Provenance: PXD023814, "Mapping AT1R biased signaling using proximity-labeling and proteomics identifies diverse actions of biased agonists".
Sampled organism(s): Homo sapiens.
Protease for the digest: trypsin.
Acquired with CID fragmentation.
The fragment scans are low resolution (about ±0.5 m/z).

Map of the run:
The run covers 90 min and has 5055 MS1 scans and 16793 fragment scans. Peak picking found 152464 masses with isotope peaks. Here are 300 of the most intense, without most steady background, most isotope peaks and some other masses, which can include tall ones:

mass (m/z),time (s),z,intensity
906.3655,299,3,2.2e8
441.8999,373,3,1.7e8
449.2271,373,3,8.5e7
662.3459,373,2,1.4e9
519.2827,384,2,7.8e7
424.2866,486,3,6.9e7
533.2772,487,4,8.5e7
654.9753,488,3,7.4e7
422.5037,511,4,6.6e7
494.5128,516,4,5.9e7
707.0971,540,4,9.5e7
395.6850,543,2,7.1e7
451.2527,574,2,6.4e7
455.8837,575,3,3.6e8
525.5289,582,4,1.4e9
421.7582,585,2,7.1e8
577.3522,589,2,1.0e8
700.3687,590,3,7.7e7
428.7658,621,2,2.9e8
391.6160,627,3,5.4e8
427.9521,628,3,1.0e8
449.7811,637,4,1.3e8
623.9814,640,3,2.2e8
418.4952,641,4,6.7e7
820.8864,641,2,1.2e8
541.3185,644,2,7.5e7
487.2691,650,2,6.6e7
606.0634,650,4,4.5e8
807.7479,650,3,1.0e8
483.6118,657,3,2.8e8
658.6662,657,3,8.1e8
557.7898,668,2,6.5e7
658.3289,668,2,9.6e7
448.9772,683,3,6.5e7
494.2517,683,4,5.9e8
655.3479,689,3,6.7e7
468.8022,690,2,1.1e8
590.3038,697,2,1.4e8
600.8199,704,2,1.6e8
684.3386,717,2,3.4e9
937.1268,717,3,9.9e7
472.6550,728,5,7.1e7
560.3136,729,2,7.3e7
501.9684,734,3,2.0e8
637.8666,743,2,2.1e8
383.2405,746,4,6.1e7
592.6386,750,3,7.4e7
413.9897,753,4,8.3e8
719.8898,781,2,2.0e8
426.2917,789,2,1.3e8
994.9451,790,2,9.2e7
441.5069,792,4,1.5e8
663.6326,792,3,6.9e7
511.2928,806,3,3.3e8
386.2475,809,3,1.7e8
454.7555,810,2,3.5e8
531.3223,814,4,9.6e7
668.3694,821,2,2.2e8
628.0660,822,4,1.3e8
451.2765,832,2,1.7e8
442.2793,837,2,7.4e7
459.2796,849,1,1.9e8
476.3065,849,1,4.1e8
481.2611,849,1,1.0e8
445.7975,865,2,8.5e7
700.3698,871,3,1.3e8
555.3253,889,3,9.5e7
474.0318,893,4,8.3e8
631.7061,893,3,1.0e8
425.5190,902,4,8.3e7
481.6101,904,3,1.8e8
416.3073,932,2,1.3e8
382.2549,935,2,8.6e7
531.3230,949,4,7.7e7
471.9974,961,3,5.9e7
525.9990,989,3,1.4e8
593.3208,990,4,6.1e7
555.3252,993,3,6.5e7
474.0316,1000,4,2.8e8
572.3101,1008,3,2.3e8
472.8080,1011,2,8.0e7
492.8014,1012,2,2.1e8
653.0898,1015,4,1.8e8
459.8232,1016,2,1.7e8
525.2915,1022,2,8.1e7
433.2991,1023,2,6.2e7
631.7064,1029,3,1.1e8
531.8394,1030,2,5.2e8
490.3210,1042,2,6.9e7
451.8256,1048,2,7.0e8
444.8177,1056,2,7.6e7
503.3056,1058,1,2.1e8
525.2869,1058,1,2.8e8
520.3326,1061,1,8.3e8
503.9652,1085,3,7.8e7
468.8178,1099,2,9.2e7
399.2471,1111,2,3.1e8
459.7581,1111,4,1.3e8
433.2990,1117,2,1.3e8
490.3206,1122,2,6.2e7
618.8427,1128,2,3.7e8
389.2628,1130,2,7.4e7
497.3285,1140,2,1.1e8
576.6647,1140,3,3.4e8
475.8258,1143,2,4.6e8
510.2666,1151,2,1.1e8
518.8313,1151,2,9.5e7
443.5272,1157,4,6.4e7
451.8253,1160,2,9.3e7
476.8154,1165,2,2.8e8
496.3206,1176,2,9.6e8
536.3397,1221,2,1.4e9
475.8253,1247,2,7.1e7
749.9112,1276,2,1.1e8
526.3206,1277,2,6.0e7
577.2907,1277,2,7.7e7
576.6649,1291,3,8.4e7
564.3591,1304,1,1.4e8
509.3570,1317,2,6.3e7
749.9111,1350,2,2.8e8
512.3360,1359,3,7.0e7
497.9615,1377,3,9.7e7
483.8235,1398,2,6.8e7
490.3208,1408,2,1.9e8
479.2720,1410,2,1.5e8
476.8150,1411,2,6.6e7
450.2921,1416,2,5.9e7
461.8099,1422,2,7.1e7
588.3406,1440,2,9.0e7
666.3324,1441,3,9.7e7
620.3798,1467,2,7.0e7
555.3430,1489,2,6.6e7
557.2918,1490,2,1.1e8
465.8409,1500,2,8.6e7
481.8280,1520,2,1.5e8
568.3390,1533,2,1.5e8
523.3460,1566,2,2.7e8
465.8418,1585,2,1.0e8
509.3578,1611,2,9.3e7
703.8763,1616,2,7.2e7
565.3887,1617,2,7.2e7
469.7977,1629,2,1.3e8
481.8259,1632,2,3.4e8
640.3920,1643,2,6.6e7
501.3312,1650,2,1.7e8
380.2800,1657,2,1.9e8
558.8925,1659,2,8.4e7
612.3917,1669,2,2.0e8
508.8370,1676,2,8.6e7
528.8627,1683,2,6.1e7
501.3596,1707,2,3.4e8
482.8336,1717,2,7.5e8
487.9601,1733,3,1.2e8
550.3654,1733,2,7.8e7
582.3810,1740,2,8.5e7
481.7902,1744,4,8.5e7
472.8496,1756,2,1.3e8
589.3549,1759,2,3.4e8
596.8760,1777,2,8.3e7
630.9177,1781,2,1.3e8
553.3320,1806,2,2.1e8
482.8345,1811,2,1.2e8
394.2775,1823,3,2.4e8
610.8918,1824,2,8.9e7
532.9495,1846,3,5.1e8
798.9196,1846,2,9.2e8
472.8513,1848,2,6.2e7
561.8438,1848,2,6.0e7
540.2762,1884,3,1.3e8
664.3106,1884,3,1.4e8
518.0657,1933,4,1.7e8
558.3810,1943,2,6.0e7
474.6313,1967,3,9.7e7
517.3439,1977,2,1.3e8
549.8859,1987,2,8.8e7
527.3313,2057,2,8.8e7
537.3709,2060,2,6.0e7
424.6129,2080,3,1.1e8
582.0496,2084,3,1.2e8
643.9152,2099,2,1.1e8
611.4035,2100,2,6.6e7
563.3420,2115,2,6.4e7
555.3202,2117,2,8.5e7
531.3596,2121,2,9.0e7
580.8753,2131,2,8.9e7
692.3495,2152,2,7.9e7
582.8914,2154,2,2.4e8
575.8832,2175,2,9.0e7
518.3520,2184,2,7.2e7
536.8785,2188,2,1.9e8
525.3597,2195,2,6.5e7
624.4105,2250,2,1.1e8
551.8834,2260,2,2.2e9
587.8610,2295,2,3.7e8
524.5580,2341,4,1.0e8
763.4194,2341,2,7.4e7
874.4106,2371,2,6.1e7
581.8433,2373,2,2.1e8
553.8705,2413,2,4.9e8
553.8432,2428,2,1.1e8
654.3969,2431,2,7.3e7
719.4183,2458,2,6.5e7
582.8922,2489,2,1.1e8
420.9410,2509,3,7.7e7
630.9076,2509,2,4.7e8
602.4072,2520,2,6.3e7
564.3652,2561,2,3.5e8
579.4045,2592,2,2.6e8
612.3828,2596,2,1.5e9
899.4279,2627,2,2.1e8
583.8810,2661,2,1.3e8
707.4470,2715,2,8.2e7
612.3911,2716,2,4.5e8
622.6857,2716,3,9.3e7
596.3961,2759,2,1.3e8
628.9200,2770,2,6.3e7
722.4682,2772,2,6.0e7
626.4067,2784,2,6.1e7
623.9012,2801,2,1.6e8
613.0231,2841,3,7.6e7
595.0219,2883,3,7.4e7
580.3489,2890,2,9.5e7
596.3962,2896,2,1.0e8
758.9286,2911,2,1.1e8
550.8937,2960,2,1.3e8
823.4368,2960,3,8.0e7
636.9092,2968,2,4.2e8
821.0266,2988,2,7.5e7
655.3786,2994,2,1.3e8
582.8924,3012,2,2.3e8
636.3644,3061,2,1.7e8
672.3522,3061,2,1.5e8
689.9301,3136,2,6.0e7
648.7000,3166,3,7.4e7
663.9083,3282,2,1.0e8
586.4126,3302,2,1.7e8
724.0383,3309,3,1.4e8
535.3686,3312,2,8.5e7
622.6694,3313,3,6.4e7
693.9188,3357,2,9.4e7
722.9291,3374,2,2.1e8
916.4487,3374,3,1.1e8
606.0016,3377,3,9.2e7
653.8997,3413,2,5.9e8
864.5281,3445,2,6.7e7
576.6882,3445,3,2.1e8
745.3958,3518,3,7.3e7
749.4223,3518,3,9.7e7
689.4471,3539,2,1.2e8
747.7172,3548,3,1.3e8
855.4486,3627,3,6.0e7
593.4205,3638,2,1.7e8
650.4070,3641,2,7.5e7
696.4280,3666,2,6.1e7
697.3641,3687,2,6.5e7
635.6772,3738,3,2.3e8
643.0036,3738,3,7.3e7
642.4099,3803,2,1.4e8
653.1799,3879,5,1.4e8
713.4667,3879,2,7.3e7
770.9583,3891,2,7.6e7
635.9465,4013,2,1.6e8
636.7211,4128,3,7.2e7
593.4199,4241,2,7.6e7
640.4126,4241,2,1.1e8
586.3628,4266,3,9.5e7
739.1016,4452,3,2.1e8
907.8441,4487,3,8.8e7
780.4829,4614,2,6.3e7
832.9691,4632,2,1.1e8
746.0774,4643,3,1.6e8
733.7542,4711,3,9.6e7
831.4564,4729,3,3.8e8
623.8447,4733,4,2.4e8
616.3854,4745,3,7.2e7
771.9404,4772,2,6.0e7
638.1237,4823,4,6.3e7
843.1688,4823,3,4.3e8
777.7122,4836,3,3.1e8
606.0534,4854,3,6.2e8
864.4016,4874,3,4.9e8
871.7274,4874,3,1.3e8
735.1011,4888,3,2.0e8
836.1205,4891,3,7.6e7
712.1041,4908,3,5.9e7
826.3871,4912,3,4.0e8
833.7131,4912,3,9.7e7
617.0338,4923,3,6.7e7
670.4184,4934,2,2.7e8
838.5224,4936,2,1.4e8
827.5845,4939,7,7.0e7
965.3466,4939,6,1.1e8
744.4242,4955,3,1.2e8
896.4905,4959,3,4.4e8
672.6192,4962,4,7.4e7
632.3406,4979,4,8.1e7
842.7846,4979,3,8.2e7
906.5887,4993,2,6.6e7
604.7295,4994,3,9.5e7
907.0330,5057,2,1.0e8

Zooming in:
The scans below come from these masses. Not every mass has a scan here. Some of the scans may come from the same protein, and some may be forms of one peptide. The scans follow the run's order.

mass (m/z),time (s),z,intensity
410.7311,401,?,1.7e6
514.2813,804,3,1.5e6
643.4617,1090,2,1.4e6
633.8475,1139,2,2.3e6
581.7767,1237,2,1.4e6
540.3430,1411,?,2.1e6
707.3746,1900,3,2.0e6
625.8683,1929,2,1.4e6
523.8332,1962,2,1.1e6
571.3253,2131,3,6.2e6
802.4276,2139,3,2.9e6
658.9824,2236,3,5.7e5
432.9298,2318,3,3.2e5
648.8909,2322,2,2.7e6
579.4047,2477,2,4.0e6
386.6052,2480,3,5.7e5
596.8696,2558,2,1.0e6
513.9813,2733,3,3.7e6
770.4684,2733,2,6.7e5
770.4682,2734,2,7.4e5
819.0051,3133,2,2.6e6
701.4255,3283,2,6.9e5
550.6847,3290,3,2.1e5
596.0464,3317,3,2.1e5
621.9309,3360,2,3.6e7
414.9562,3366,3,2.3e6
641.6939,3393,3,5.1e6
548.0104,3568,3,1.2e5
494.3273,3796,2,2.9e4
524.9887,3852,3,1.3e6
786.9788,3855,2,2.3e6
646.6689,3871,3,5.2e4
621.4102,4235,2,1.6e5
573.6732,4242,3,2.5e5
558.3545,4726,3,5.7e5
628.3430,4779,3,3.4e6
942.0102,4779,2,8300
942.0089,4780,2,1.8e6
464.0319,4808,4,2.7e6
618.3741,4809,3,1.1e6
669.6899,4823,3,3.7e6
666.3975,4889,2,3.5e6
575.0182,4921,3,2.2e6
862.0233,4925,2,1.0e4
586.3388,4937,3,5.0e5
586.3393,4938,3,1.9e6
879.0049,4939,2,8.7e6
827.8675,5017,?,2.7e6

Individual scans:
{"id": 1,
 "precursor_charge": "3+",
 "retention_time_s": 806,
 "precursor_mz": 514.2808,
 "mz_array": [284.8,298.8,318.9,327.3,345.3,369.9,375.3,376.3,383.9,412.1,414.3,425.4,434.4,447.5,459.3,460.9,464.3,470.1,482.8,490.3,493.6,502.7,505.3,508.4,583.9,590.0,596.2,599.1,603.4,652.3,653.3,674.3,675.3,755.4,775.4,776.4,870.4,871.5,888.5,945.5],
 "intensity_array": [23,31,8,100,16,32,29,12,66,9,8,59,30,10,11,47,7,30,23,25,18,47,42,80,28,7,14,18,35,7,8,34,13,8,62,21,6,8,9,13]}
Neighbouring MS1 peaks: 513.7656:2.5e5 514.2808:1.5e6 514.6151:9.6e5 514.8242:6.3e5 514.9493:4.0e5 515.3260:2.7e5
Candidate: [TMT6plex]-DNHGLTALDTVR - 99%
From: Ankyrin repeat and SAM domain-containing protein 1A (ANKS1A, Q92625)
Annotated peaks: 327.3 [b4++] | 508.4 [p-H2O+++] | 383.9 [b5++] | 775.4 [y7+] | 425.4 [b6-H2O++] | 460.9 [b7-H2O++] | 603.4 [y5+] | 674.3 [y6+] | 298.8 [b3++] | 434.4 [b6++] | 470.1 [b7++] | 375.3 [y3+] | 583.9 [b9++] | 490.3 [y4+] | 776.4 [y7+ 13C] | 599.1 [y11++] | 345.3 [b1+] | 596.2 [b3+] | 675.3 [y6+ 13C] | 945.5 [y9+] | 459.3 [b2+] | 888.5 [y8+] | 871.5 [y8-NH3+] | 653.3 [b4+] | 464.3 [y9-H2O++] | 590.0 [y11-H2O++] | 870.4 [y8-H2O+]

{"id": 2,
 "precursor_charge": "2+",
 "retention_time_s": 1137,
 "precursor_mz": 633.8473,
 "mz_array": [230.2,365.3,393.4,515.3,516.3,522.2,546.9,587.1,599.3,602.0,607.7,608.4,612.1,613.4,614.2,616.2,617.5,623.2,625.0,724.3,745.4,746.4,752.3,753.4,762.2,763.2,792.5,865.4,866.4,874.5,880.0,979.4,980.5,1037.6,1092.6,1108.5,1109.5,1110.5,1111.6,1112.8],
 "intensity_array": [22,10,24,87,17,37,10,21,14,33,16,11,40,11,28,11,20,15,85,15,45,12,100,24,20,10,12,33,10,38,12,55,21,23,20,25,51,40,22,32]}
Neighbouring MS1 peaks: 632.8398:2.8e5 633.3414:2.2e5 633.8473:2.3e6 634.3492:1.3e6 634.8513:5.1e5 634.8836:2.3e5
Candidate: [TMT6plex]-YETELNLR - 99%
From: Keratin, type I cytoskeletal 14 (KRT14, P02533) (or a close relative), a common contaminant
Annotated peaks: 752.3 [b4+] | 515.3 [y4+] | 625.0 [p-H2O++] | 979.4 [b6+] | 745.4 [y6+] | 874.5 [y7+] | 522.2 [b2+] | 865.4 [b5+] | 753.4 [b4+ 13C] | 980.5 [b6+ 13C] | 1092.6 [b7+] | 516.3 [y4+ 13C] | 623.2 [b3+] | 746.4 [y6+ 13C] | 866.4 [b5+ 13C] | 365.3 [a1+]

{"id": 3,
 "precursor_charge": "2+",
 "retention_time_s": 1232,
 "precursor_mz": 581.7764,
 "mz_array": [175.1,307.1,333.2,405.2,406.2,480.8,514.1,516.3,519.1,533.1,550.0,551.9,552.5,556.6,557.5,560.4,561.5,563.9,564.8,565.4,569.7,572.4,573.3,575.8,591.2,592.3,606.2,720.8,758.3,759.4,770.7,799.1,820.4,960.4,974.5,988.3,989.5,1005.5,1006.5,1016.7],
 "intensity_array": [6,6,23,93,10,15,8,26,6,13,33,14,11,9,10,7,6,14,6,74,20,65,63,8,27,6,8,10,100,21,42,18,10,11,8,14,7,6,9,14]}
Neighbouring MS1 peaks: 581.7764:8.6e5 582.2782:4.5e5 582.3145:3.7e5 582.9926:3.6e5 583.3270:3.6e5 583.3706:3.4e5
Candidate: none found

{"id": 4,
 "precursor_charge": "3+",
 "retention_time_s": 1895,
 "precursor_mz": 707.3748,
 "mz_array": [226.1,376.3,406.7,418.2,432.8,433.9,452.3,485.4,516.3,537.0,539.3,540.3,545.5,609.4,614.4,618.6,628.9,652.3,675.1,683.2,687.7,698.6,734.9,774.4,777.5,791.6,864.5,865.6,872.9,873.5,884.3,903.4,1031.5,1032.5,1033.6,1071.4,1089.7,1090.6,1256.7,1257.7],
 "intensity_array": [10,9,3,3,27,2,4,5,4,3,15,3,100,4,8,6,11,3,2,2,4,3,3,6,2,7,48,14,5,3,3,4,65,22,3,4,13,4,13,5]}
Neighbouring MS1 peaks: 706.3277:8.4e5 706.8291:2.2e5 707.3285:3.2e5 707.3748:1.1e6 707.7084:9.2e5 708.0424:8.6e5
Candidate: [TMT6plex]-AAIEC[Carbamidomethyl]EQPQPDLYK[TMT6plex] - 99%
From: Phospholipid-transporting ATPase IG (ATP11C, Q8NB49)
Annotated peaks: 545.5 [y7++] | 1031.5 [b7+] | 864.5 [y5+] | 432.8 [y5++] | 1032.5 [b7+ 13C] | 539.3 [y2+] | 865.6 [y5+ 13C] | 1089.7 [y7+] | 1256.7 [b9+] | 628.9 [b9++] | 376.3 [y1+] | 614.4 [b4+] | 791.6 [b12++] | 774.4 [b5+] | 1257.7 [b9+ 13C] | 872.9 [b13++] | 485.4 [b3+] | 903.4 [b6+] | 1090.6 [y7+ 13C] | 609.4 [y8++] | 516.3 [b7++] | 734.9 [b11++] | 652.3 [y3+] | 540.3 [y2+ 13C]

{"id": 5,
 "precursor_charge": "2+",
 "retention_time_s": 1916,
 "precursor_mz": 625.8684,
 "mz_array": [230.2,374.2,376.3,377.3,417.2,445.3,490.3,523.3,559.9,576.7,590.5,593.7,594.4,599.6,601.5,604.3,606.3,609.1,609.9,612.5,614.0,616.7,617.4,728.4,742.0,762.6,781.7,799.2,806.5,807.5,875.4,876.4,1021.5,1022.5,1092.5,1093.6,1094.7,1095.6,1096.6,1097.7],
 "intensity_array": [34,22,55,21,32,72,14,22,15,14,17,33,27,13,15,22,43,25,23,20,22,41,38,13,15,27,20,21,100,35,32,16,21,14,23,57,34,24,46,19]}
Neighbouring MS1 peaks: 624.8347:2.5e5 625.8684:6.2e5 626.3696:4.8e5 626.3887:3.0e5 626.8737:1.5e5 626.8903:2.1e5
Candidate: [TMT6plex]-SGAPWFK[TMT6plex] - 35%
From: Nexilin (NEXN, Q0ZGT2), if the peptide is right
Annotated peaks: 806.5 [y4+] | 445.3 [b3+] | 376.3 [y1+] | 616.7 [p-H2O++] | 807.5 [y4+ 13C] | 875.4 [b6+] | 417.2 [a3+] | 374.2 [b2+] | 523.3 [y2+] | 876.4 [b6+ 13C] | 728.4 [b5+]

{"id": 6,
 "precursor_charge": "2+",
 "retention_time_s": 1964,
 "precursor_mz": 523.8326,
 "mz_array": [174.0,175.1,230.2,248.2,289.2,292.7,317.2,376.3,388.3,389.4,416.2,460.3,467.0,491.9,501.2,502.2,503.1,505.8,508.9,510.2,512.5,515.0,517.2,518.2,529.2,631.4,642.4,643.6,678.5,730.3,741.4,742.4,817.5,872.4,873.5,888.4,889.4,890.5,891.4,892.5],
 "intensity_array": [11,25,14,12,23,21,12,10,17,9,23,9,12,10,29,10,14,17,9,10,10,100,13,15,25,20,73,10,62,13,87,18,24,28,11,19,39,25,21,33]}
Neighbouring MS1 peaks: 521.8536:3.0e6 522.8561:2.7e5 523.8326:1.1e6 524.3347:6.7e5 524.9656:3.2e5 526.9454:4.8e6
Candidate: [TMT6plex]-SVLIVMR - 99%
From: SLIT-ROBO Rho GTPase-activating protein 1 (SRGAP1, Q7Z6B7)
Annotated peaks: 515.0 [p-H2O++] | 741.4 [b5+] | 642.4 [b4+] | 501.2 [a3+ or y4-NH3+] | 872.4 [b6+] | 529.2 [b3+] | 175.1 [y1+] | 289.2 [a1+] | 416.2 [b2+] | 631.4 [y5+] | 742.4 [b5+ 13C] | 388.3 [a2+] | 518.2 [y4+] | 730.3 [y6+] | 317.2 [b1+] | 873.5 [b6+ 13C]

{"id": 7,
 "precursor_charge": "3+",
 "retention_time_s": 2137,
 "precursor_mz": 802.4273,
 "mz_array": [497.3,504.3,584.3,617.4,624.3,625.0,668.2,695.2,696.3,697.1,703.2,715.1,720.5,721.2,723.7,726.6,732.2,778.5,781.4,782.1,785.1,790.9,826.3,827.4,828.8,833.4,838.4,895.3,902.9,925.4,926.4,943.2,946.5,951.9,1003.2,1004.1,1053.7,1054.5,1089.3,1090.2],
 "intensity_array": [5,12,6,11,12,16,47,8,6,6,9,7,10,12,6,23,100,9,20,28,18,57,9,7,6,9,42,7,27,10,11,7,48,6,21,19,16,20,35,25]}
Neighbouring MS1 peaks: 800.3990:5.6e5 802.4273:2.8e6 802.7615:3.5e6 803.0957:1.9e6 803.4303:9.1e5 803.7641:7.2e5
Candidate: EVATNSELVQSGK[TMT6plex]SEISELR - 99%
From: Keratin, type I cytoskeletal 14 (KRT14, P02533) (or a close relative), a common contaminant
Annotated peaks: 732.2 [y11++] | 668.2 [y10++] | 838.4 [y13++] | 1089.3 [y18++] | 902.9 [y14++] | 726.6 [y18+++] | 1003.2 [y16++] | 781.4 [y12++] | 1053.7 [y17++] | 504.3 [y4+] | 926.4 [b9-NH3+] | 617.4 [y5+] | 925.4 [b9-H2O+] | 826.3 [b8-H2O+] | 833.4 [y7+] | 895.3 [b15++] | 951.9 [b16++] | 584.3 [b6-H2O+] | 497.3 [b5-H2O+]

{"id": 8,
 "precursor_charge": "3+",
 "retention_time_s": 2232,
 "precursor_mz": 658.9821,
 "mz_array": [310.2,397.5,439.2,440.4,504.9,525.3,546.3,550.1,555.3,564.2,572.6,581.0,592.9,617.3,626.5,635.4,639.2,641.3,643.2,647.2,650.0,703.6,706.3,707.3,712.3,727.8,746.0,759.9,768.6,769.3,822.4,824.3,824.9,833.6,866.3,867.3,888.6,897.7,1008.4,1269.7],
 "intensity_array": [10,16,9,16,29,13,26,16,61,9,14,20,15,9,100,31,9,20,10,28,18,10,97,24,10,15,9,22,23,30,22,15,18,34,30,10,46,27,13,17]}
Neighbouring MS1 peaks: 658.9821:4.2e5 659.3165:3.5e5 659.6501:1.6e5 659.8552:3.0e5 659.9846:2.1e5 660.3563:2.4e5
Candidate: [TMT6plex]-QITSYGETC[Carbamidomethyl]PGLEQY - 99%
From: T-complex protein 1 subunit theta (CCT8, P50990)
Annotated peaks: 626.5 [b9-H2O++] | 706.3 [y6+] | 555.3 [b8++] | 888.6 [b14-H2O++] | 833.6 [b13++] | 635.4 [b9++] | 866.3 [y7+] | 769.3 [b12++] | 504.9 [b7++] | 897.7 [b14++] | 546.3 [b8-H2O++] | 707.3 [y6+ 13C] | 822.4 [b5+] | 759.9 [b12-H2O++] | 641.3 [b4-H2O+] | 1269.7 [b9+] | 440.4 [b6++] | 1008.4 [b7+] | 703.6 [b11-H2O++] | 310.2 [y2+] | 712.3 [b11++] | 867.3 [y7+ 13C] | 439.2 [y3+]

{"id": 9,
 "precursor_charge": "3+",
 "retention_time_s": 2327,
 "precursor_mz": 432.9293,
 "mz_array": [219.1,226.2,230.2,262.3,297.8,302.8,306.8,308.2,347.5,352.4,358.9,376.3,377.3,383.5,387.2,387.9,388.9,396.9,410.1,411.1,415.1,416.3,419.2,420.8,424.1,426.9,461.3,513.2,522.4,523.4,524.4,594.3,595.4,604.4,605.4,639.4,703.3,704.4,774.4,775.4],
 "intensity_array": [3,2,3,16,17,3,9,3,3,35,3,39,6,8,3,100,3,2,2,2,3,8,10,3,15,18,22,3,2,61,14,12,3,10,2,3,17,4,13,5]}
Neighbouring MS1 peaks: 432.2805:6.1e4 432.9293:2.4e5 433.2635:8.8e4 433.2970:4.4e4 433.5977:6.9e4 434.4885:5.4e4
Candidate: [TMT6plex]-TLC[Carbamidomethyl]VAFK[TMT6plex] - 99%
From: Phospholipid-transporting ATPase IG (ATP11C, Q8NB49)
Annotated peaks: 387.9 [b5++] | 523.4 [y2+] | 376.3 [y1+] | 352.4 [b4++] | 461.3 [b6++] | 703.3 [b4+] | 297.8 [y3++] | 262.3 [y2++] | 524.4 [y2+ 13C] | 774.4 [b5+] | 594.3 [y3+] | 604.4 [b3+] | 416.3 [a2+] | 377.3 [y1+ 13C] | 775.4 [b5+ 13C] | 704.4 [b4+ 13C] | 595.4 [y3+ 13C] | 605.4 [b3+ 13C]

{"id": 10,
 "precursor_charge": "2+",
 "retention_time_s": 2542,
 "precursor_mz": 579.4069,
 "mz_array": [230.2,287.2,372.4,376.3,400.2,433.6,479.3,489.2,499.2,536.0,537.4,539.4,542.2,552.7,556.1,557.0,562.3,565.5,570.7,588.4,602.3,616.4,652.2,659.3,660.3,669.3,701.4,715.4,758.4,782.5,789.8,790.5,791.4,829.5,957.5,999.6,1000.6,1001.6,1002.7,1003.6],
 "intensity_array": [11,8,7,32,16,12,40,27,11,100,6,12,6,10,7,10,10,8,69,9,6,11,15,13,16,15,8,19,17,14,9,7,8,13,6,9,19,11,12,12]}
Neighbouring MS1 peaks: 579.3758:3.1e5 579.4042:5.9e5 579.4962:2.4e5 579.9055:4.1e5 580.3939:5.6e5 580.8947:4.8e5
Candidate: [TMT6plex]-VAGLVLK[TMT6plex] - 90%
From: LisH domain-containing protein ARMC9 (ARMC9, Q7Z3E5)
Annotated peaks: 570.7 [p-H2O++] | 376.3 [y1+] | 489.2 [y2+] | 758.4 [y5+] | 400.2 [b2+] | 669.3 [b5+] | 782.5 [b6+] | 829.5 [y6+] | 588.4 [y3+] | 701.4 [y4+] | 372.4 [a2+] | 542.2 [a4+]

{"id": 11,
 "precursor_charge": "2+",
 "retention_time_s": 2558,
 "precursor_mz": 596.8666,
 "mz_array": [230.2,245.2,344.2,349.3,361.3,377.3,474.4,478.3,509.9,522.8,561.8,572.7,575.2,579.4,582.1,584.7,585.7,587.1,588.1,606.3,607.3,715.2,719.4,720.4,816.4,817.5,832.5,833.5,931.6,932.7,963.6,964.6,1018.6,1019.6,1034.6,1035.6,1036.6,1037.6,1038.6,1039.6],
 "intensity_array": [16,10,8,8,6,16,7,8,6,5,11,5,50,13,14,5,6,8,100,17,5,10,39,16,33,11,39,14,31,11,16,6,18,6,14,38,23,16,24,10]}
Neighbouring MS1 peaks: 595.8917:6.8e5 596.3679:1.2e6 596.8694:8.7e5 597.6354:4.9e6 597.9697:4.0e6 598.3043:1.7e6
Candidate: [TMT6plex]-FTQLLVSR - 99%
From: Peflin (PEF1, Q9UBV8)
Annotated peaks: 588.1 [p-H2O++] | 719.4 [b4+] | 832.5 [b5+] | 816.4 [y7+] | 931.6 [b6+] | 1018.6 [b7+] | 606.3 [b3+] | 377.3 [b1+] | 720.4 [b4+ 13C] | 833.5 [b5+ 13C] | 932.7 [b6+ 13C] | 817.5 [y7+ 13C] | 245.2 [y2-NH3+] | 344.2 [y3-NH3+] | 478.3 [b2+] | 474.4 [y4+] | 1019.6 [b7+ 13C] | 361.3 [y3+] | 607.3 [b3+ 13C]

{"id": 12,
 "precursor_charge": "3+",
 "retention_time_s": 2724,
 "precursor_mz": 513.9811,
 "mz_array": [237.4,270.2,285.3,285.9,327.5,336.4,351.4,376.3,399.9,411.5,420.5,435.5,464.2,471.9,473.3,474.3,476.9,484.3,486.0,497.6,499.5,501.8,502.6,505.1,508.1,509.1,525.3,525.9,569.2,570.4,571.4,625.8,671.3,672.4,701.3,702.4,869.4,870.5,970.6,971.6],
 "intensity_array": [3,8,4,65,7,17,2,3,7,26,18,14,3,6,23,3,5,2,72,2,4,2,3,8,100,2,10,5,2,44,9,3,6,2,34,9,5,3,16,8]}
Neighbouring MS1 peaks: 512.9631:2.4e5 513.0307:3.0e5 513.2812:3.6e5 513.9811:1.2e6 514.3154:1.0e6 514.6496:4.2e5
Candidate: [TMT6plex]-ATLWPATPPK[TMT6plex] - 98%
From: Uncharacterized protein C6orf132 (C6orf132, Q5T0Z8)
Annotated peaks: 508.1 [p-H2O+++] | 486.0 [b7++] | 285.9 [y3++] | 570.4 [y3+] | 701.3 [b4+] | 411.5 [y6-H2O++] | 473.3 [y2+] | 420.5 [y6++] | 336.4 [y4++] | 970.6 [b7+] | 435.5 [b6++] | 525.3 [b8-H2O++] | 571.4 [y3+ 13C] | 702.4 [b4+ 13C] | 971.6 [b7+ 13C] | 399.9 [b5++] | 671.3 [y4+] | 869.4 [b6+] | 476.9 [b7-H2O++] | 870.5 [b6+ 13C] | 376.3 [y1+] | 474.3 [y2+ 13C] | 672.4 [y4+ 13C]

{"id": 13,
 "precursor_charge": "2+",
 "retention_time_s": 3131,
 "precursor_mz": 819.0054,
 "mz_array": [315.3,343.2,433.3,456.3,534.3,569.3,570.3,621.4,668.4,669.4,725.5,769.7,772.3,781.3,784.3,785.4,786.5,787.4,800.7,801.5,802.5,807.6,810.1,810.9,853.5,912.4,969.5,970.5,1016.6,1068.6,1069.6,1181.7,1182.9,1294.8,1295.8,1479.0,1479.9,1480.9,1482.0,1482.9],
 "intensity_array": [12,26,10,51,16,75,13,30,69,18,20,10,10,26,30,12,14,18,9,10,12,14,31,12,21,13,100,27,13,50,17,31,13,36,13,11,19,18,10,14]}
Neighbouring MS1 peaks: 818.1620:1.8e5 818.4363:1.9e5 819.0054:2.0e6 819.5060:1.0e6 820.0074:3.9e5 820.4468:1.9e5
Candidate: [TMT6plex]-ILLVGQYSTGK[TMT6plex] - 99%
From: EH domain-containing protein 4 (EHD4, Q9H223)
Annotated peaks: 969.5 [y7+] | 569.3 [b3+] | 668.4 [b4+] | 456.3 [b2+] | 1068.6 [y8+] | 1294.8 [y10+] | 810.1 [p-H2O++] | 1181.7 [y9+] | 784.3 [y5+] | 621.4 [y4+] | 970.5 [y7+ 13C] | 343.2 [b1+] | 853.5 [b6+] | 725.5 [b5+] | 669.4 [b4+ 13C] | 1069.6 [y8+ 13C] | 534.3 [y3+] | 1016.6 [b7+] | 912.4 [y6+] | 570.3 [b3+ 13C] | 1295.8 [y10+ 13C] | 785.4 [y5+ 13C] | 315.3 [a1+] | 433.3 [y2+]

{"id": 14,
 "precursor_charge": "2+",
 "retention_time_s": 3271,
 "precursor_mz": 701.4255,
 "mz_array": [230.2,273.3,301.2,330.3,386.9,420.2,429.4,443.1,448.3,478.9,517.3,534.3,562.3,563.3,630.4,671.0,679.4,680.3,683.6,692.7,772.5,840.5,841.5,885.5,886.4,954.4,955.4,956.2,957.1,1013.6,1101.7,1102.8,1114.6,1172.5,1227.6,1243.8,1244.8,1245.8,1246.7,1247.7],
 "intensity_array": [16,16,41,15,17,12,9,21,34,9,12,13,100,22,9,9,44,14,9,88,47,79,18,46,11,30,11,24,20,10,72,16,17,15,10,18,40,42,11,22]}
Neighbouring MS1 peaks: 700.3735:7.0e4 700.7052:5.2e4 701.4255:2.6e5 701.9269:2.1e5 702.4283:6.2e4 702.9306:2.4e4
Candidate: [TMT6plex]-AFNPLLAGTIR - 99%
From: Kinesin-like protein KIF1A (KIF1A, Q12756) (or a close relative)
Annotated peaks: 562.3 [b3+] | 692.7 [p-H2O++] | 840.5 [y8+] | 1101.7 [y10+] | 772.5 [b5+] | 885.5 [b6+] | 301.2 [b1+] | 448.3 [b2+] | 954.4 [y9+] | 563.3 [b3+ 13C] | 841.5 [y8+ 13C] | 1114.6 [b9+] | 1102.8 [y10+ 13C] | 273.3 [a1+] | 534.3 [a3+] | 517.3 [y5+] | 420.2 [a2+] | 955.4 [y9+ 13C] | 886.4 [b6+ 13C] | 1013.6 [b8+] | 1227.6 [b10+] | 630.4 [y6+] | 429.4 [y4-NH3+]

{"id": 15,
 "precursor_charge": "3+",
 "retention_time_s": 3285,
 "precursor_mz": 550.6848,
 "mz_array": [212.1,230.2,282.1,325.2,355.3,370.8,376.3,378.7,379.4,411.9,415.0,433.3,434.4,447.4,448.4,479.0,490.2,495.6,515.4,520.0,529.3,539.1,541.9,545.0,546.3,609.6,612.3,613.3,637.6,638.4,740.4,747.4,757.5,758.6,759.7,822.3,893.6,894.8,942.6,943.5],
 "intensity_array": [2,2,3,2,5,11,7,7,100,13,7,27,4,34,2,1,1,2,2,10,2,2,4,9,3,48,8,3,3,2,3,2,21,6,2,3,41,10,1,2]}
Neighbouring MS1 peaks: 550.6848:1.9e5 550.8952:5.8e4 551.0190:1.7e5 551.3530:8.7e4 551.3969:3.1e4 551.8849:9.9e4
Candidate: [TMT6plex]-TPLAPLAPNLGK[TMT6plex] - 99%
From: Neuron navigator 1 (NAV1, Q8NEY1)
Annotated peaks: 379.4 [y5++] | 609.6 [b10++] | 893.6 [b7+] | 447.4 [b7++] | 433.3 [y2+] | 757.5 [y5+] | 411.9 [b6++] | 894.8 [b7+ 13C] | 520.0 [y8++] | 545.0 [p-H2O+++] | 612.3 [b4+] | 415.0 [y6++] | 376.3 [y1+] | 758.6 [y5+ 13C] | 434.4 [y2+ 13C] | 546.3 [y3+] | 740.4 [y5-NH3+] | 613.3 [b4+ 13C] | 529.3 [y3-NH3+]

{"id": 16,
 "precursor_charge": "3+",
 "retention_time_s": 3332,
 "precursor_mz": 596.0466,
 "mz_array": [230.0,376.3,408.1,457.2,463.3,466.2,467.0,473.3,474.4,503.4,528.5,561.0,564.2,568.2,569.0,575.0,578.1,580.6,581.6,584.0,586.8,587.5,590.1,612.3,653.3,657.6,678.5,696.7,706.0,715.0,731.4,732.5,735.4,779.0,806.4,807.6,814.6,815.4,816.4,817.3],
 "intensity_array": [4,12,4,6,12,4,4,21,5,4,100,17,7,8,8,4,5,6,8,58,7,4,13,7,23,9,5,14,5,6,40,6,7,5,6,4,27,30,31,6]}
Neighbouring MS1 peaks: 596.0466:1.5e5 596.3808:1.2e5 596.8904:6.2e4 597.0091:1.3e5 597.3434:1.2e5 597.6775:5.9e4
Candidate: [TMT6plex]-SSVLDTVLLRPK[TMT6plex] - 30%
From: Ubiquitin carboxyl-terminal hydrolase CYLD (CYLD, Q9NQC7), if the peptide is right
Annotated peaks: 528.5 [y7++] | 731.4 [b5+] | 473.3 [y2+] | 590.1 [p-H2O+++] | 376.3 [y1+] | 657.6 [b10++] | 735.4 [y11++] | 732.5 [b5+ 13C] | 474.4 [y2+ 13C] | 706.0 [b11++] | 466.2 [b7++] | 503.4 [b3+]

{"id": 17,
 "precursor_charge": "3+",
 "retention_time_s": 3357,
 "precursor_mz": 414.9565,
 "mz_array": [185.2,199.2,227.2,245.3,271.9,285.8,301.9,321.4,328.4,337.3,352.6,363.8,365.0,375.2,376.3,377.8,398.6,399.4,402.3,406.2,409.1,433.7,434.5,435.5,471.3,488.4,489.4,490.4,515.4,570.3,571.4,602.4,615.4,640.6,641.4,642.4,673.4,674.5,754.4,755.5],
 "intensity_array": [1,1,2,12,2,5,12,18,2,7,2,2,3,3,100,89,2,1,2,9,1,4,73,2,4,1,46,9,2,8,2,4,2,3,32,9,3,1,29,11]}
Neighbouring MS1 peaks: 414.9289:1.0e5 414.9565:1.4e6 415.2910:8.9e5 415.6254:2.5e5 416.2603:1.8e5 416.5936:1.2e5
Candidate: [TMT6plex]-QLVALLK[TMT6plex] - 90%; [TMT6plex]-QLVAILK[TMT6plex] - 5%
These differ only by I and L, which have the same mass.
From: Epsin-2 (EPN2, O95208) (or a close relative)
Annotated peaks, assuming the first: 376.3 [y1+] | 377.8 [b5++] | 434.5 [b6++] | 489.4 [y2+] | 641.4 [b4+] | 754.4 [b5+] | 321.4 [b4++] | 301.9 [y3++] | 245.3 [y2++] | 755.5 [b5+ 13C] | 642.4 [b4+ 13C] | 490.4 [y2+ 13C] | 570.3 [b3+] | 337.3 [y4++] | 602.4 [y3+] | 673.4 [y4+] | 571.4 [b3+ 13C] | 674.5 [y4+ 13C]

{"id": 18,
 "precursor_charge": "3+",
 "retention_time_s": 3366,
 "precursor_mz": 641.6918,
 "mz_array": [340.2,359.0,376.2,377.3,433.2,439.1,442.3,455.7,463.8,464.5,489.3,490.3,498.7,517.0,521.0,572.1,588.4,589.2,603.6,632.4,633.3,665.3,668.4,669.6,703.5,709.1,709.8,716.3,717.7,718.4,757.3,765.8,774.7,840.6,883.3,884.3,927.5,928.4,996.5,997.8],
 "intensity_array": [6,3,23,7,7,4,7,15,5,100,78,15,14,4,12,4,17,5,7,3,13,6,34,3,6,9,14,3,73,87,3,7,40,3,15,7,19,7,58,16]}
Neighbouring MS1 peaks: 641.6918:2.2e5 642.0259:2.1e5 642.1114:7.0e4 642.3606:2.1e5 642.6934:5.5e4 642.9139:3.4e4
Candidate: [TMT6plex]-FMC[Carbamidomethyl]SQLPNQVLK[TMT6plex] - 99%
From: EH domain-containing protein 4 (EHD4, Q9H223)
Annotated peaks: 464.5 [y6++] | 489.3 [y2+] | 717.7 [b10++] | 996.5 [b6+] | 774.7 [b11++] | 668.4 [b9++] | 376.2 [y1+] | 927.5 [y6+] | 588.4 [y3+] | 883.3 [b5+] | 490.3 [y2+ 13C] | 455.7 [y6-NH3++ or y6-H2O++] | 498.7 [b6++] | 521.0 [y7++] | 928.4 [y6+ 13C] | 884.3 [b5+ 13C] | 589.2 [y3+ 13C]

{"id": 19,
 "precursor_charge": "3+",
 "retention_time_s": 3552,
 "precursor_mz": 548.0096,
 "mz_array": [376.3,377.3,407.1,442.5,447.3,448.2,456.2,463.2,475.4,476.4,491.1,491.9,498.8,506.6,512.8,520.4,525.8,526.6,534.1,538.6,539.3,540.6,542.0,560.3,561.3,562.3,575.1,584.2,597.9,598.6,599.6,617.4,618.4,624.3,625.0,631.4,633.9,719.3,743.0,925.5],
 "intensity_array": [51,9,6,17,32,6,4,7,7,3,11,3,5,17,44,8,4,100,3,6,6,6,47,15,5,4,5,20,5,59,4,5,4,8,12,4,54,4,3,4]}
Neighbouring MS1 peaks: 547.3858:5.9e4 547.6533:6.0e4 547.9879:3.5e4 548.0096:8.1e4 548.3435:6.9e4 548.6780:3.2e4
Candidate: [TMT6plex]-IPPQFAQAIAK[TMT6plex] - 90%
From: Kelch repeat and BTB domain-containing protein 8 (KBTBD8, Q8NFY9)
Annotated peaks: 598.6 [b9++] | 633.9 [b10++] | 376.3 [y1+] | 447.3 [y2+] | 506.6 [b7++] | 442.5 [b6++] | 560.3 [y3+] | 625.0 [b10-H2O++] | 377.3 [y1+ 13C] | 448.2 [y2+ 13C] | 561.3 [y3+ 13C] | 631.4 [y4+]

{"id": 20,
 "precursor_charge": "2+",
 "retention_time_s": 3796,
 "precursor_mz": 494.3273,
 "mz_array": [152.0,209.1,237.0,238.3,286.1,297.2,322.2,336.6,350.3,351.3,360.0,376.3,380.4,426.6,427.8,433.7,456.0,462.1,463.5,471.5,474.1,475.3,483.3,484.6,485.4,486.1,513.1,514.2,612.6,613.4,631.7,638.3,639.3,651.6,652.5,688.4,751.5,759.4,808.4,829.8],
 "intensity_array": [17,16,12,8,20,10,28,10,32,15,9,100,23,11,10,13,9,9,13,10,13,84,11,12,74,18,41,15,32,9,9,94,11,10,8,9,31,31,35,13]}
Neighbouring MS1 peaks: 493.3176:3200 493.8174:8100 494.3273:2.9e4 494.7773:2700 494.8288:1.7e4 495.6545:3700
Candidate: no confident match

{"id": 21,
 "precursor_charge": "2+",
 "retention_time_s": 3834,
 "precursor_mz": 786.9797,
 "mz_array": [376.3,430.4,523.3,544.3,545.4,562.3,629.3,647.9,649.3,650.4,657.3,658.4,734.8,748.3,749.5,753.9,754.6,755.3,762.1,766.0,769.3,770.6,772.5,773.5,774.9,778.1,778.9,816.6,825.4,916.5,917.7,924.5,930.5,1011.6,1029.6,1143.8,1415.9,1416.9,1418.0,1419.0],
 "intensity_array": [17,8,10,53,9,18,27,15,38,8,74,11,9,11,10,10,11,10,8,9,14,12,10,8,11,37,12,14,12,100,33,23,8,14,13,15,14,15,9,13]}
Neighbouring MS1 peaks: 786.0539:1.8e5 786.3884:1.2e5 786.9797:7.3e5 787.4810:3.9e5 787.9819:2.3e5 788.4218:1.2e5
Candidate: [TMT6plex]-SLNLPAVSWK[TMT6plex] - 99%
From: Catenin alpha-1 (CTNNA1, P35221)
Annotated peaks: 916.5 [y6+] | 657.3 [b4+] | 544.3 [b3+] | 649.3 [y3+] | 778.1 [p-H2O++] | 917.7 [y6+ 13C] | 629.3 [a4+] | 924.5 [b7+] | 562.3 [y2+] | 376.3 [y1+] | 1011.6 [b8+] | 1029.6 [y7+] | 825.4 [b6+] | 748.3 [y4+] | 658.4 [b4+ 13C] | 545.4 [b3+ 13C] | 430.4 [b2+] | 650.4 [y3+ 13C]

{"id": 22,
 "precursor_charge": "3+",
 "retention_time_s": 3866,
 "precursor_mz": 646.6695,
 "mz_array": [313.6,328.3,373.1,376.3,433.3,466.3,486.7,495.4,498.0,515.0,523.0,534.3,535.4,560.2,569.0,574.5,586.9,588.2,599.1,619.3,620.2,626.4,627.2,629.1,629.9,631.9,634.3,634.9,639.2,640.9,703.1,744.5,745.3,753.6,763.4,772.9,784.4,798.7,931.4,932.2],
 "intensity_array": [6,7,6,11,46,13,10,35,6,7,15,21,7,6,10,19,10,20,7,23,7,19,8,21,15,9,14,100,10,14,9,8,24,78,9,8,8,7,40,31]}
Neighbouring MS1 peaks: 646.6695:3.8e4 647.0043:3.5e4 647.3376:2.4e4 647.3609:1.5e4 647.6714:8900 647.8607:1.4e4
Candidate: [TMT6plex]-FMFEM[Oxidation]PFTQTGK[TMT6plex] - 85%; [TMT6plex]-FM[Oxidation]FEMPFTQTGK[TMT6plex] - 15%
These differ only in where the modification sits.
From: Dedicator of cytokinesis protein 9 (DOCK9, Q9BZ29)
Annotated peaks, assuming the first: 753.6 [b10++] | 433.3 [y2+] | 931.4 [b5+] | 495.4 [y7-H2O++] | 534.3 [y3+] | 588.2 [b7++] | 640.9 [p-H2O+++] | 376.3 [y1+] | 569.0 [y8-H2O++] | 639.2 [b8++] | 703.1 [b9++] | 763.4 [y5+] | 784.4 [b4+] | 744.5 [b10-H2O++] | 515.0 [b6++] | 535.4 [y3+ 13C] | 328.3 [b3++]

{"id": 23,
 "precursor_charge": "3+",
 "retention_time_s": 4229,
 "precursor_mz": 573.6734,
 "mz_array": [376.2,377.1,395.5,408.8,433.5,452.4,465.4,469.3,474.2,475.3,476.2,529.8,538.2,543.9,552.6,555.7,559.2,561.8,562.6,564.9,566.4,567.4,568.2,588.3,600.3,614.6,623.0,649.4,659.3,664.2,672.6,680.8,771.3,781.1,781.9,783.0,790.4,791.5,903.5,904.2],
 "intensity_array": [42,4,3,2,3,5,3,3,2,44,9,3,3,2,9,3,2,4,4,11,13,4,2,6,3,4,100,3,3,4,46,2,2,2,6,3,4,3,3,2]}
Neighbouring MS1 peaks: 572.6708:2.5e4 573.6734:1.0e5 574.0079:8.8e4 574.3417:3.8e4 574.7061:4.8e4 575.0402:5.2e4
Candidate: [TMT6plex]-C[Carbamidomethyl]GLVMLNNLVK[TMT6plex] - 99%
From: Intermembrane lipid transfer protein VPS13A (VPS13A, Q96RL7)
Annotated peaks: 623.0 [b9++] | 672.6 [b10++] | 475.3 [y2+] | 376.2 [y1+] | 566.4 [b8++] | 476.2 [y2+ 13C] | 588.3 [y3+] | 377.1 [y1+ 13C] | 790.4 [b5+] | 659.3 [b4+] | 903.5 [b6+] | 465.4 [y6++] | 791.5 [b5+ 13C] | 408.8 [y5++]

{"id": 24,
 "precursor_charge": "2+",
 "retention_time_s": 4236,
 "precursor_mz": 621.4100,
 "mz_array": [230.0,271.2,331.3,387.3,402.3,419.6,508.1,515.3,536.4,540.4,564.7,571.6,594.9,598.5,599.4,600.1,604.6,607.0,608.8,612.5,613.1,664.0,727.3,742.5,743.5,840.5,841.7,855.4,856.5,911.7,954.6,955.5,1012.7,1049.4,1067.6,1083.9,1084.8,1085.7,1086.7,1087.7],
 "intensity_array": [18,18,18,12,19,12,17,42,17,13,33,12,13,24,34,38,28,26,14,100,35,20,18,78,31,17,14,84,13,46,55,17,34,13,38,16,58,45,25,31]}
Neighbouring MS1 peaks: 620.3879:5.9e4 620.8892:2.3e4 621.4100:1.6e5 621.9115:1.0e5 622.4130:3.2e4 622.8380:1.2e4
Candidate: [TMT6plex]-TALLNIVLR - 99%
From: BTB/POZ domain-containing protein 9 (BTBD9, Q96Q07)
Annotated peaks: 612.5 [p-H2O++] | 855.4 [b6+] | 742.5 [b5+] | 954.6 [b7+] | 911.7 [y8+] | 515.3 [b3+] | 1067.6 [b8+] | 743.5 [b5+ 13C] | 402.3 [b2+] | 727.3 [y6+] | 331.3 [b1+] | 271.2 [y2-NH3+] | 955.5 [b7+ 13C] | 840.5 [y7+] | 856.5 [b6+ 13C] | 387.3 [y3+]

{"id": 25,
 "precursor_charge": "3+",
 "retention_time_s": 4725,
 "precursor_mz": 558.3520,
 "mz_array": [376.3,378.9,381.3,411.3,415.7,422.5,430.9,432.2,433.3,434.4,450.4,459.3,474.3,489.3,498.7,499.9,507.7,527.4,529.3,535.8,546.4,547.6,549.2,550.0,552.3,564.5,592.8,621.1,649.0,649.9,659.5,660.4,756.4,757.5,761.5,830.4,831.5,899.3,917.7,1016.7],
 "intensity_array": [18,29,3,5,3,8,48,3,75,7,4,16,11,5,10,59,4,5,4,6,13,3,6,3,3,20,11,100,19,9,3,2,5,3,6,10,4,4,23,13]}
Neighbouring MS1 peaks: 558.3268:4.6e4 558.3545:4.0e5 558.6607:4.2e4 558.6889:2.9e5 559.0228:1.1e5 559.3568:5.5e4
Candidate: [TMT6plex]-SVIMGLSPILGK[TMT6plex] - 99%
From: Serine/threonine-protein phosphatase 2A 65 kDa regulatory subunit A alpha isoform (PPP2R1A, P30153)
Annotated peaks: 621.1 [b10++] | 433.3 [y2+] | 378.9 [y5++] | 564.5 [b9++] | 376.3 [y1+] | 459.3 [b7++] | 546.4 [y3+] | 830.4 [b6+] | 422.5 [y6++] | 434.4 [y2+ 13C] | 756.4 [y5+] | 450.4 [b7-H2O++] | 831.5 [b6+ 13C] | 757.5 [y5+ 13C] | 415.7 [b6++] | 659.5 [y4+] | 660.4 [b4+]

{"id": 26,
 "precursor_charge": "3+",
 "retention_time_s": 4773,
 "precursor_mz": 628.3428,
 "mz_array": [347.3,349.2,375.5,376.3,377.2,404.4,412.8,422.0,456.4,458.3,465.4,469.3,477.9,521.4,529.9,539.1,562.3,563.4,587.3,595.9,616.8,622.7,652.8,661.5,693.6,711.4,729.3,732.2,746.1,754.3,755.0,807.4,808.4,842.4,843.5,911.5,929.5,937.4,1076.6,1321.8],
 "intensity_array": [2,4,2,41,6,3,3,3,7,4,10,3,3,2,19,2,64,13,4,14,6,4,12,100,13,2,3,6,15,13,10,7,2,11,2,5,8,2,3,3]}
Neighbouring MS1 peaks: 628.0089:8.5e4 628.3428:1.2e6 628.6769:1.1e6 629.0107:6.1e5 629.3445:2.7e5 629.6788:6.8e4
Candidate: [TMT6plex]-IDPSSLSFNMWK[TMT6plex] - 99%
From: Scavenger receptor class B member 1 (SCARB1, Q8WTV0)
Annotated peaks: 661.5 [b10++] | 562.3 [y2+] | 376.3 [y1+] | 529.9 [b8-H2O++] | 595.9 [b9++] | 754.3 [b11++] | 693.6 [y3+] | 563.4 [y2+ 13C] | 842.4 [b6+] | 465.4 [b7++] | 929.5 [b7+] | 807.4 [y4+] | 456.4 [b7-H2O++] | 377.2 [y1+ 13C] | 911.5 [b7-H2O+] | 458.3 [b2+] | 412.8 [b6-H2O++] | 477.9 [y5++] | 729.3 [b5+] | 1076.6 [b8+] | 404.4 [y4++] | 843.5 [b6+ 13C] | 521.4 [y6++] | 347.3 [y3++] | 808.4 [y4+ 13C] | 711.4 [b5-H2O+] | 937.4 [y5-NH3+]

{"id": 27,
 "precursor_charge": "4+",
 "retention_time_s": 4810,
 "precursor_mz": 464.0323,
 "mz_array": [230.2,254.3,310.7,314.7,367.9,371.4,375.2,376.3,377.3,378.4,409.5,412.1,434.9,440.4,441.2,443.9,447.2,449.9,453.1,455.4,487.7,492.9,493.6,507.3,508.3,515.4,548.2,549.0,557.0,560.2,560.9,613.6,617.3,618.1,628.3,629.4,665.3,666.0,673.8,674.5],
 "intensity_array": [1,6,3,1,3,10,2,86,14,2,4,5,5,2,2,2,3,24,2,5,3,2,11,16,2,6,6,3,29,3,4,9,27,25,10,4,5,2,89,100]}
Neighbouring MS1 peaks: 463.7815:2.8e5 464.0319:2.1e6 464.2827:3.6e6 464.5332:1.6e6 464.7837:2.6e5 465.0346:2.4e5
Candidate: [TMT6plex]-VADLLQHINLMK[TMT6plex] - 99%
From: Receptor-type tyrosine-protein phosphatase kappa (PTPRK, Q15262)
Annotated peaks: 673.8 [b10++] | 376.3 [y1+] | 557.0 [y7++] | 617.3 [b9++] | 507.3 [y2+] | 377.3 [y1+ 13C] | 628.3 [b4+] | 613.6 [y8++] | 515.4 [b3+] | 629.4 [b4+ 13C] | 492.9 [y6++] | 508.3 [y2+ 13C]

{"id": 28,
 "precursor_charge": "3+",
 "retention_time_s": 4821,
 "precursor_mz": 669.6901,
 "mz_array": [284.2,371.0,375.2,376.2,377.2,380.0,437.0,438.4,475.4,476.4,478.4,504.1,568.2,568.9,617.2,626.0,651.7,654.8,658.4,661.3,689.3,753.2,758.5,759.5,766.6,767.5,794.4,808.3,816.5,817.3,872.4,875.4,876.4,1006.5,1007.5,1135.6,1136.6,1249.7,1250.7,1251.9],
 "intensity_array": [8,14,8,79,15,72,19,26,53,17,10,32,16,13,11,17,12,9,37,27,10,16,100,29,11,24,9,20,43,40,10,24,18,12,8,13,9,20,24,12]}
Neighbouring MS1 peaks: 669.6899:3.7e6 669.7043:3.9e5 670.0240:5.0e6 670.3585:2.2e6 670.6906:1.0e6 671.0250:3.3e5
Candidate: [TMT6plex]-TFPNWMENPWVK[TMT6plex] - 99%
From: Ephrin type-B receptor 2 (EPHB2, P29323)
Annotated peaks: 758.5 [y4+] | 376.2 [y1+] | 380.0 [y4++] | 475.4 [y2+] | 816.5 [b11++] | 504.1 [b6++] | 759.5 [y4+ 13C] | 661.3 [y3+] | 438.4 [b5++] | 875.4 [b5+] | 1249.7 [b8+] | 437.0 [y5++] | 476.4 [y2+ 13C] | 568.2 [b7++] | 377.2 [y1+ 13C] | 1135.6 [b7+] | 1006.5 [b6+] | 478.4 [b2+] | 872.4 [y5+] | 689.3 [b4+] | 1136.6 [b7+ 13C] | 1007.5 [b6+ 13C]

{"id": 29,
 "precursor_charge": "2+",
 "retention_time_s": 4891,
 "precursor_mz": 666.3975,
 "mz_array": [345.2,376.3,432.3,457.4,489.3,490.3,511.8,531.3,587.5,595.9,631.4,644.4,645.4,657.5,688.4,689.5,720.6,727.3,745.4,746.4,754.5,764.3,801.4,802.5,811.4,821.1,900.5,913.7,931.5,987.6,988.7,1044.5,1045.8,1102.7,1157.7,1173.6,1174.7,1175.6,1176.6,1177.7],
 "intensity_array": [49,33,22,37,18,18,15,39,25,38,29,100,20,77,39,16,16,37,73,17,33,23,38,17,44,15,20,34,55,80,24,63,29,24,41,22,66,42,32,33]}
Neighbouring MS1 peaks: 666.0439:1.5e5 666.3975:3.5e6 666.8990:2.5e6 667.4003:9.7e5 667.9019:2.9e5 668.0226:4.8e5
Candidate: [TMT6plex]-DSVLTWLLR - 99%
From: Kinesin-like protein KIF1A (KIF1A, Q12756) (or a close relative)
Annotated peaks: 644.4 [b4+] | 987.6 [y8+] | 657.5 [p-H2O++] | 745.4 [b5+] | 1044.5 [b7+] | 931.5 [b6+] | 345.2 [b1+] | 1157.7 [b8+] | 688.4 [y5+] | 531.3 [b3+] | 801.4 [y6+] | 587.5 [y4+] | 988.7 [y8+ 13C] | 432.3 [b2+] | 900.5 [y7+] | 645.4 [b4+ 13C] | 802.5 [y6+ 13C] | 746.4 [b5+ 13C] | 689.5 [y5+ 13C]

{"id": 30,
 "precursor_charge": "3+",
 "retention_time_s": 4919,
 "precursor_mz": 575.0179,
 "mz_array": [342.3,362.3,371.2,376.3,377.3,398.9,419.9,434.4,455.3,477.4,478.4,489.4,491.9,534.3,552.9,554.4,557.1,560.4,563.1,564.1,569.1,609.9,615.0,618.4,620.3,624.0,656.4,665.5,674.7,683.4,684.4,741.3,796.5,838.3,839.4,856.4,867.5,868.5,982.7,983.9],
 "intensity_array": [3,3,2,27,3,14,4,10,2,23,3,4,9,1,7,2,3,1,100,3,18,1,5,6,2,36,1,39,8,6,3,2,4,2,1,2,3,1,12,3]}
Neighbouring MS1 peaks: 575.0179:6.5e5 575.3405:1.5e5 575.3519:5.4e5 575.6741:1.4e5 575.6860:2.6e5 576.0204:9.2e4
Candidate: [TMT6plex]-LLNILADYTTK[TMT6plex] - 99%
From: DENN domain-containing protein 1A (DENND1A, Q8TEH3)
Annotated peaks: 665.5 [b10-H2O++ or b4-H2O+] | 624.0 [b9++] | 376.3 [y1+] | 477.4 [y2+] | 398.9 [b5++] | 982.7 [b7+] | 434.4 [b6++] | 491.9 [b7++] | 674.7 [b10++] | 683.4 [b4+] | 615.0 [b9-H2O++] | 796.5 [b5+] | 867.5 [b6+] | 377.3 [y1+ 13C] | 684.4 [b4+ 13C] | 478.4 [y2+ 13C] | 983.9 [b7+ 13C] | 741.3 [y4+] | 856.4 [y5+] | 868.5 [b6+ 13C]

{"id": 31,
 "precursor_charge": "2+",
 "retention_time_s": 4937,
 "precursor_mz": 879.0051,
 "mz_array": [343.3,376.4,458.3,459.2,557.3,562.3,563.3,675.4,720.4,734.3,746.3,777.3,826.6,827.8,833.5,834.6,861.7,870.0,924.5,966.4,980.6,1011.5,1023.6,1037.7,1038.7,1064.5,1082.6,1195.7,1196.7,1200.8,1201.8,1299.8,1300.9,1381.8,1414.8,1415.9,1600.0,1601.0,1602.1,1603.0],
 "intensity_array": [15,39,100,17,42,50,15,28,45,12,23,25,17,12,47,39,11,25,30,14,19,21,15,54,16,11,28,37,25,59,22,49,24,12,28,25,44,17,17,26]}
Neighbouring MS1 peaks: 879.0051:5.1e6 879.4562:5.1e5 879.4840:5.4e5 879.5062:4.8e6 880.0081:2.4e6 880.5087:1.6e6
Candidate: [TMT6plex]-IDVYGFSALWK[TMT6plex] - 99%
From: Peflin (PEF1, Q9UBV8)
Annotated peaks: 458.3 [b2+] | 1200.8 [y8+] | 1037.7 [y7+] | 562.3 [y2+] | 1299.8 [y9+] | 833.5 [y5+] | 720.4 [b4+] | 557.3 [b3+] | 376.4 [y1+] | 1195.7 [b9+] | 924.5 [b6+] | 1414.8 [y10+] | 1082.6 [b8+] | 675.4 [y3+] | 777.3 [b5+] | 1196.7 [b9+ 13C] | 1415.9 [y10+ 13C] | 870.0 [p-H2O++] | 1300.9 [y9+ 13C] | 746.3 [y4+] | 1201.8 [y8+ 13C] | 1011.5 [b7+] | 980.6 [y6+] | 459.2 [b2+ 13C] | 1038.7 [y7+ 13C] | 343.3 [b1+] | 563.3 [y2+ 13C] | 1381.8 [b10+] | 1064.5 [b8-H2O+]

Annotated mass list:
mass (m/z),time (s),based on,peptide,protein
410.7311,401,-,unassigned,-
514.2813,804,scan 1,[TMT6plex]-DNHGLTALDTVR,ANKS1A
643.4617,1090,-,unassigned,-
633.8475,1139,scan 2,[TMT6plex]-YETELNLR,"KRT14 (or a close relative), a contaminant"
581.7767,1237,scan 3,unassigned,-
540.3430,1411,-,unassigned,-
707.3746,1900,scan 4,[TMT6plex]-AAIEC[Carbamidomethyl]EQPQPDLYK[TMT6plex],ATP11C
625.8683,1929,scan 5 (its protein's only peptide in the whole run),[TMT6plex]-SGAPWFK[TMT6plex] (only a guess),"NEXN, if the peptide is right (rests on one peptide)"
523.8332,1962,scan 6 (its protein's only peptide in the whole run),[TMT6plex]-SVLIVMR,SRGAP1 (rests on one peptide)
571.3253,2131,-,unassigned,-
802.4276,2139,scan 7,EVATNSELVQSGK[TMT6plex]SEISELR,"KRT14 (or a close relative), a contaminant"
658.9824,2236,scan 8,[TMT6plex]-QITSYGETC[Carbamidomethyl]PGLEQY,CCT8
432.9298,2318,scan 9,[TMT6plex]-TLC[Carbamidomethyl]VAFK[TMT6plex],ATP11C
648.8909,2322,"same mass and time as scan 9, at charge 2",[TMT6plex]-TLC[Carbamidomethyl]VAFK[TMT6plex],ATP11C
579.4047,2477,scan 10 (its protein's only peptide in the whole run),[TMT6plex]-VAGLVLK[TMT6plex],ARMC9 (rests on one peptide)
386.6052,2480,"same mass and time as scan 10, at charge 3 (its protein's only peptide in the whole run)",[TMT6plex]-VAGLVLK[TMT6plex],ARMC9 (rests on one peptide)
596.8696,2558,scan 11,[TMT6plex]-FTQLLVSR,PEF1
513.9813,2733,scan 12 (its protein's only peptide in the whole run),[TMT6plex]-ATLWPATPPK[TMT6plex],C6orf132 (rests on one peptide)
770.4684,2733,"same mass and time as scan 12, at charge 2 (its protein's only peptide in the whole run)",[TMT6plex]-ATLWPATPPK[TMT6plex],C6orf132 (rests on one peptide)
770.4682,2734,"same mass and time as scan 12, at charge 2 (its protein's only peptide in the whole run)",[TMT6plex]-ATLWPATPPK[TMT6plex],C6orf132 (rests on one peptide)
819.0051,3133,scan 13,[TMT6plex]-ILLVGQYSTGK[TMT6plex],EHD4
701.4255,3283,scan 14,[TMT6plex]-AFNPLLAGTIR,KIF1A (or a close relative)
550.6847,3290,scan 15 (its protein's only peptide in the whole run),[TMT6plex]-TPLAPLAPNLGK[TMT6plex],NAV1 (rests on one peptide)
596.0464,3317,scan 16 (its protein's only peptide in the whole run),[TMT6plex]-SSVLDTVLLRPK[TMT6plex] (only a guess),"CYLD, if the peptide is right (rests on one peptide)"
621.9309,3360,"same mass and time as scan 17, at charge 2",[TMT6plex]-QLVALLK[TMT6plex],EPN2 (or a close relative)
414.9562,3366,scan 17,[TMT6plex]-QLVALLK[TMT6plex],EPN2 (or a close relative)
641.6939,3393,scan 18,[TMT6plex]-FMC[Carbamidomethyl]SQLPNQVLK[TMT6plex],EHD4
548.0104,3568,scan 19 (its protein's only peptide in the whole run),[TMT6plex]-IPPQFAQAIAK[TMT6plex],KBTBD8 (rests on one peptide)
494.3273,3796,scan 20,unassigned,-
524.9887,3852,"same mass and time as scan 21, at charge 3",[TMT6plex]-SLNLPAVSWK[TMT6plex],CTNNA1
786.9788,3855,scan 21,[TMT6plex]-SLNLPAVSWK[TMT6plex],CTNNA1
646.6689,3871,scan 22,[TMT6plex]-FMFEM[Oxidation]PFTQTGK[TMT6plex] (site uncertain),DOCK9
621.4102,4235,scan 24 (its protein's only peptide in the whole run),[TMT6plex]-TALLNIVLR,BTBD9 (rests on one peptide)
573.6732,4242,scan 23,[TMT6plex]-C[Carbamidomethyl]GLVMLNNLVK[TMT6plex],VPS13A
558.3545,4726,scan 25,[TMT6plex]-SVIMGLSPILGK[TMT6plex],PPP2R1A
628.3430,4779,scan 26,[TMT6plex]-IDPSSLSFNMWK[TMT6plex],SCARB1
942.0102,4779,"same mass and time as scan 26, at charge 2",[TMT6plex]-IDPSSLSFNMWK[TMT6plex],SCARB1
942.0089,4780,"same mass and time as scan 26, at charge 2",[TMT6plex]-IDPSSLSFNMWK[TMT6plex],SCARB1
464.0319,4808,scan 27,[TMT6plex]-VADLLQHINLMK[TMT6plex],PTPRK
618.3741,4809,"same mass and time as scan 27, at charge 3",[TMT6plex]-VADLLQHINLMK[TMT6plex],PTPRK
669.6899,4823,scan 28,[TMT6plex]-TFPNWMENPWVK[TMT6plex],EPHB2
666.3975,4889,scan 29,[TMT6plex]-DSVLTWLLR,KIF1A (or a close relative)
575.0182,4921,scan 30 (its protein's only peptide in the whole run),[TMT6plex]-LLNILADYTTK[TMT6plex],DENND1A (rests on one peptide)
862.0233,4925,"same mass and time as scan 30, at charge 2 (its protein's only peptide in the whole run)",[TMT6plex]-LLNILADYTTK[TMT6plex],DENND1A (rests on one peptide)
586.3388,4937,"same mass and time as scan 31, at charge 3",[TMT6plex]-IDVYGFSALWK[TMT6plex],PEF1
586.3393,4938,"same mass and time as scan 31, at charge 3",[TMT6plex]-IDVYGFSALWK[TMT6plex],PEF1
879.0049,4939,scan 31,[TMT6plex]-IDVYGFSALWK[TMT6plex],PEF1
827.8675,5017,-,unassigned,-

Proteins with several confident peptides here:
- Scans 2 and 7: 2 peptides of Keratin, type I cytoskeletal 14 (KRT14, P02533), a common contaminant. These scans cover residues 204-211 and 316-335 of its 472 residues. 1 of the peptides could also come from a close relative.
- Scans 4 and 9: 2 peptides of Phospholipid-transporting ATPase IG (ATP11C, Q8NB49). These scans cover residues 210-223 and 598-604 of its 1132 residues.
- Scans 11 and 31: 2 peptides of Peflin (PEF1, Q9UBV8). These scans cover residues 171-181 and 221-228 of its 284 residues.
- Scans 13 and 18: 2 peptides of EH domain-containing protein 4 (EHD4, Q9H223). These scans cover residues 64-74 and 139-150 of its 541 residues.
- Scans 14 and 29: 2 peptides of Kinesin-like protein KIF1A (KIF1A, Q12756). These scans cover residues 308-316 and 1667-1677 of its 1690 residues. Each could also come from a close relative.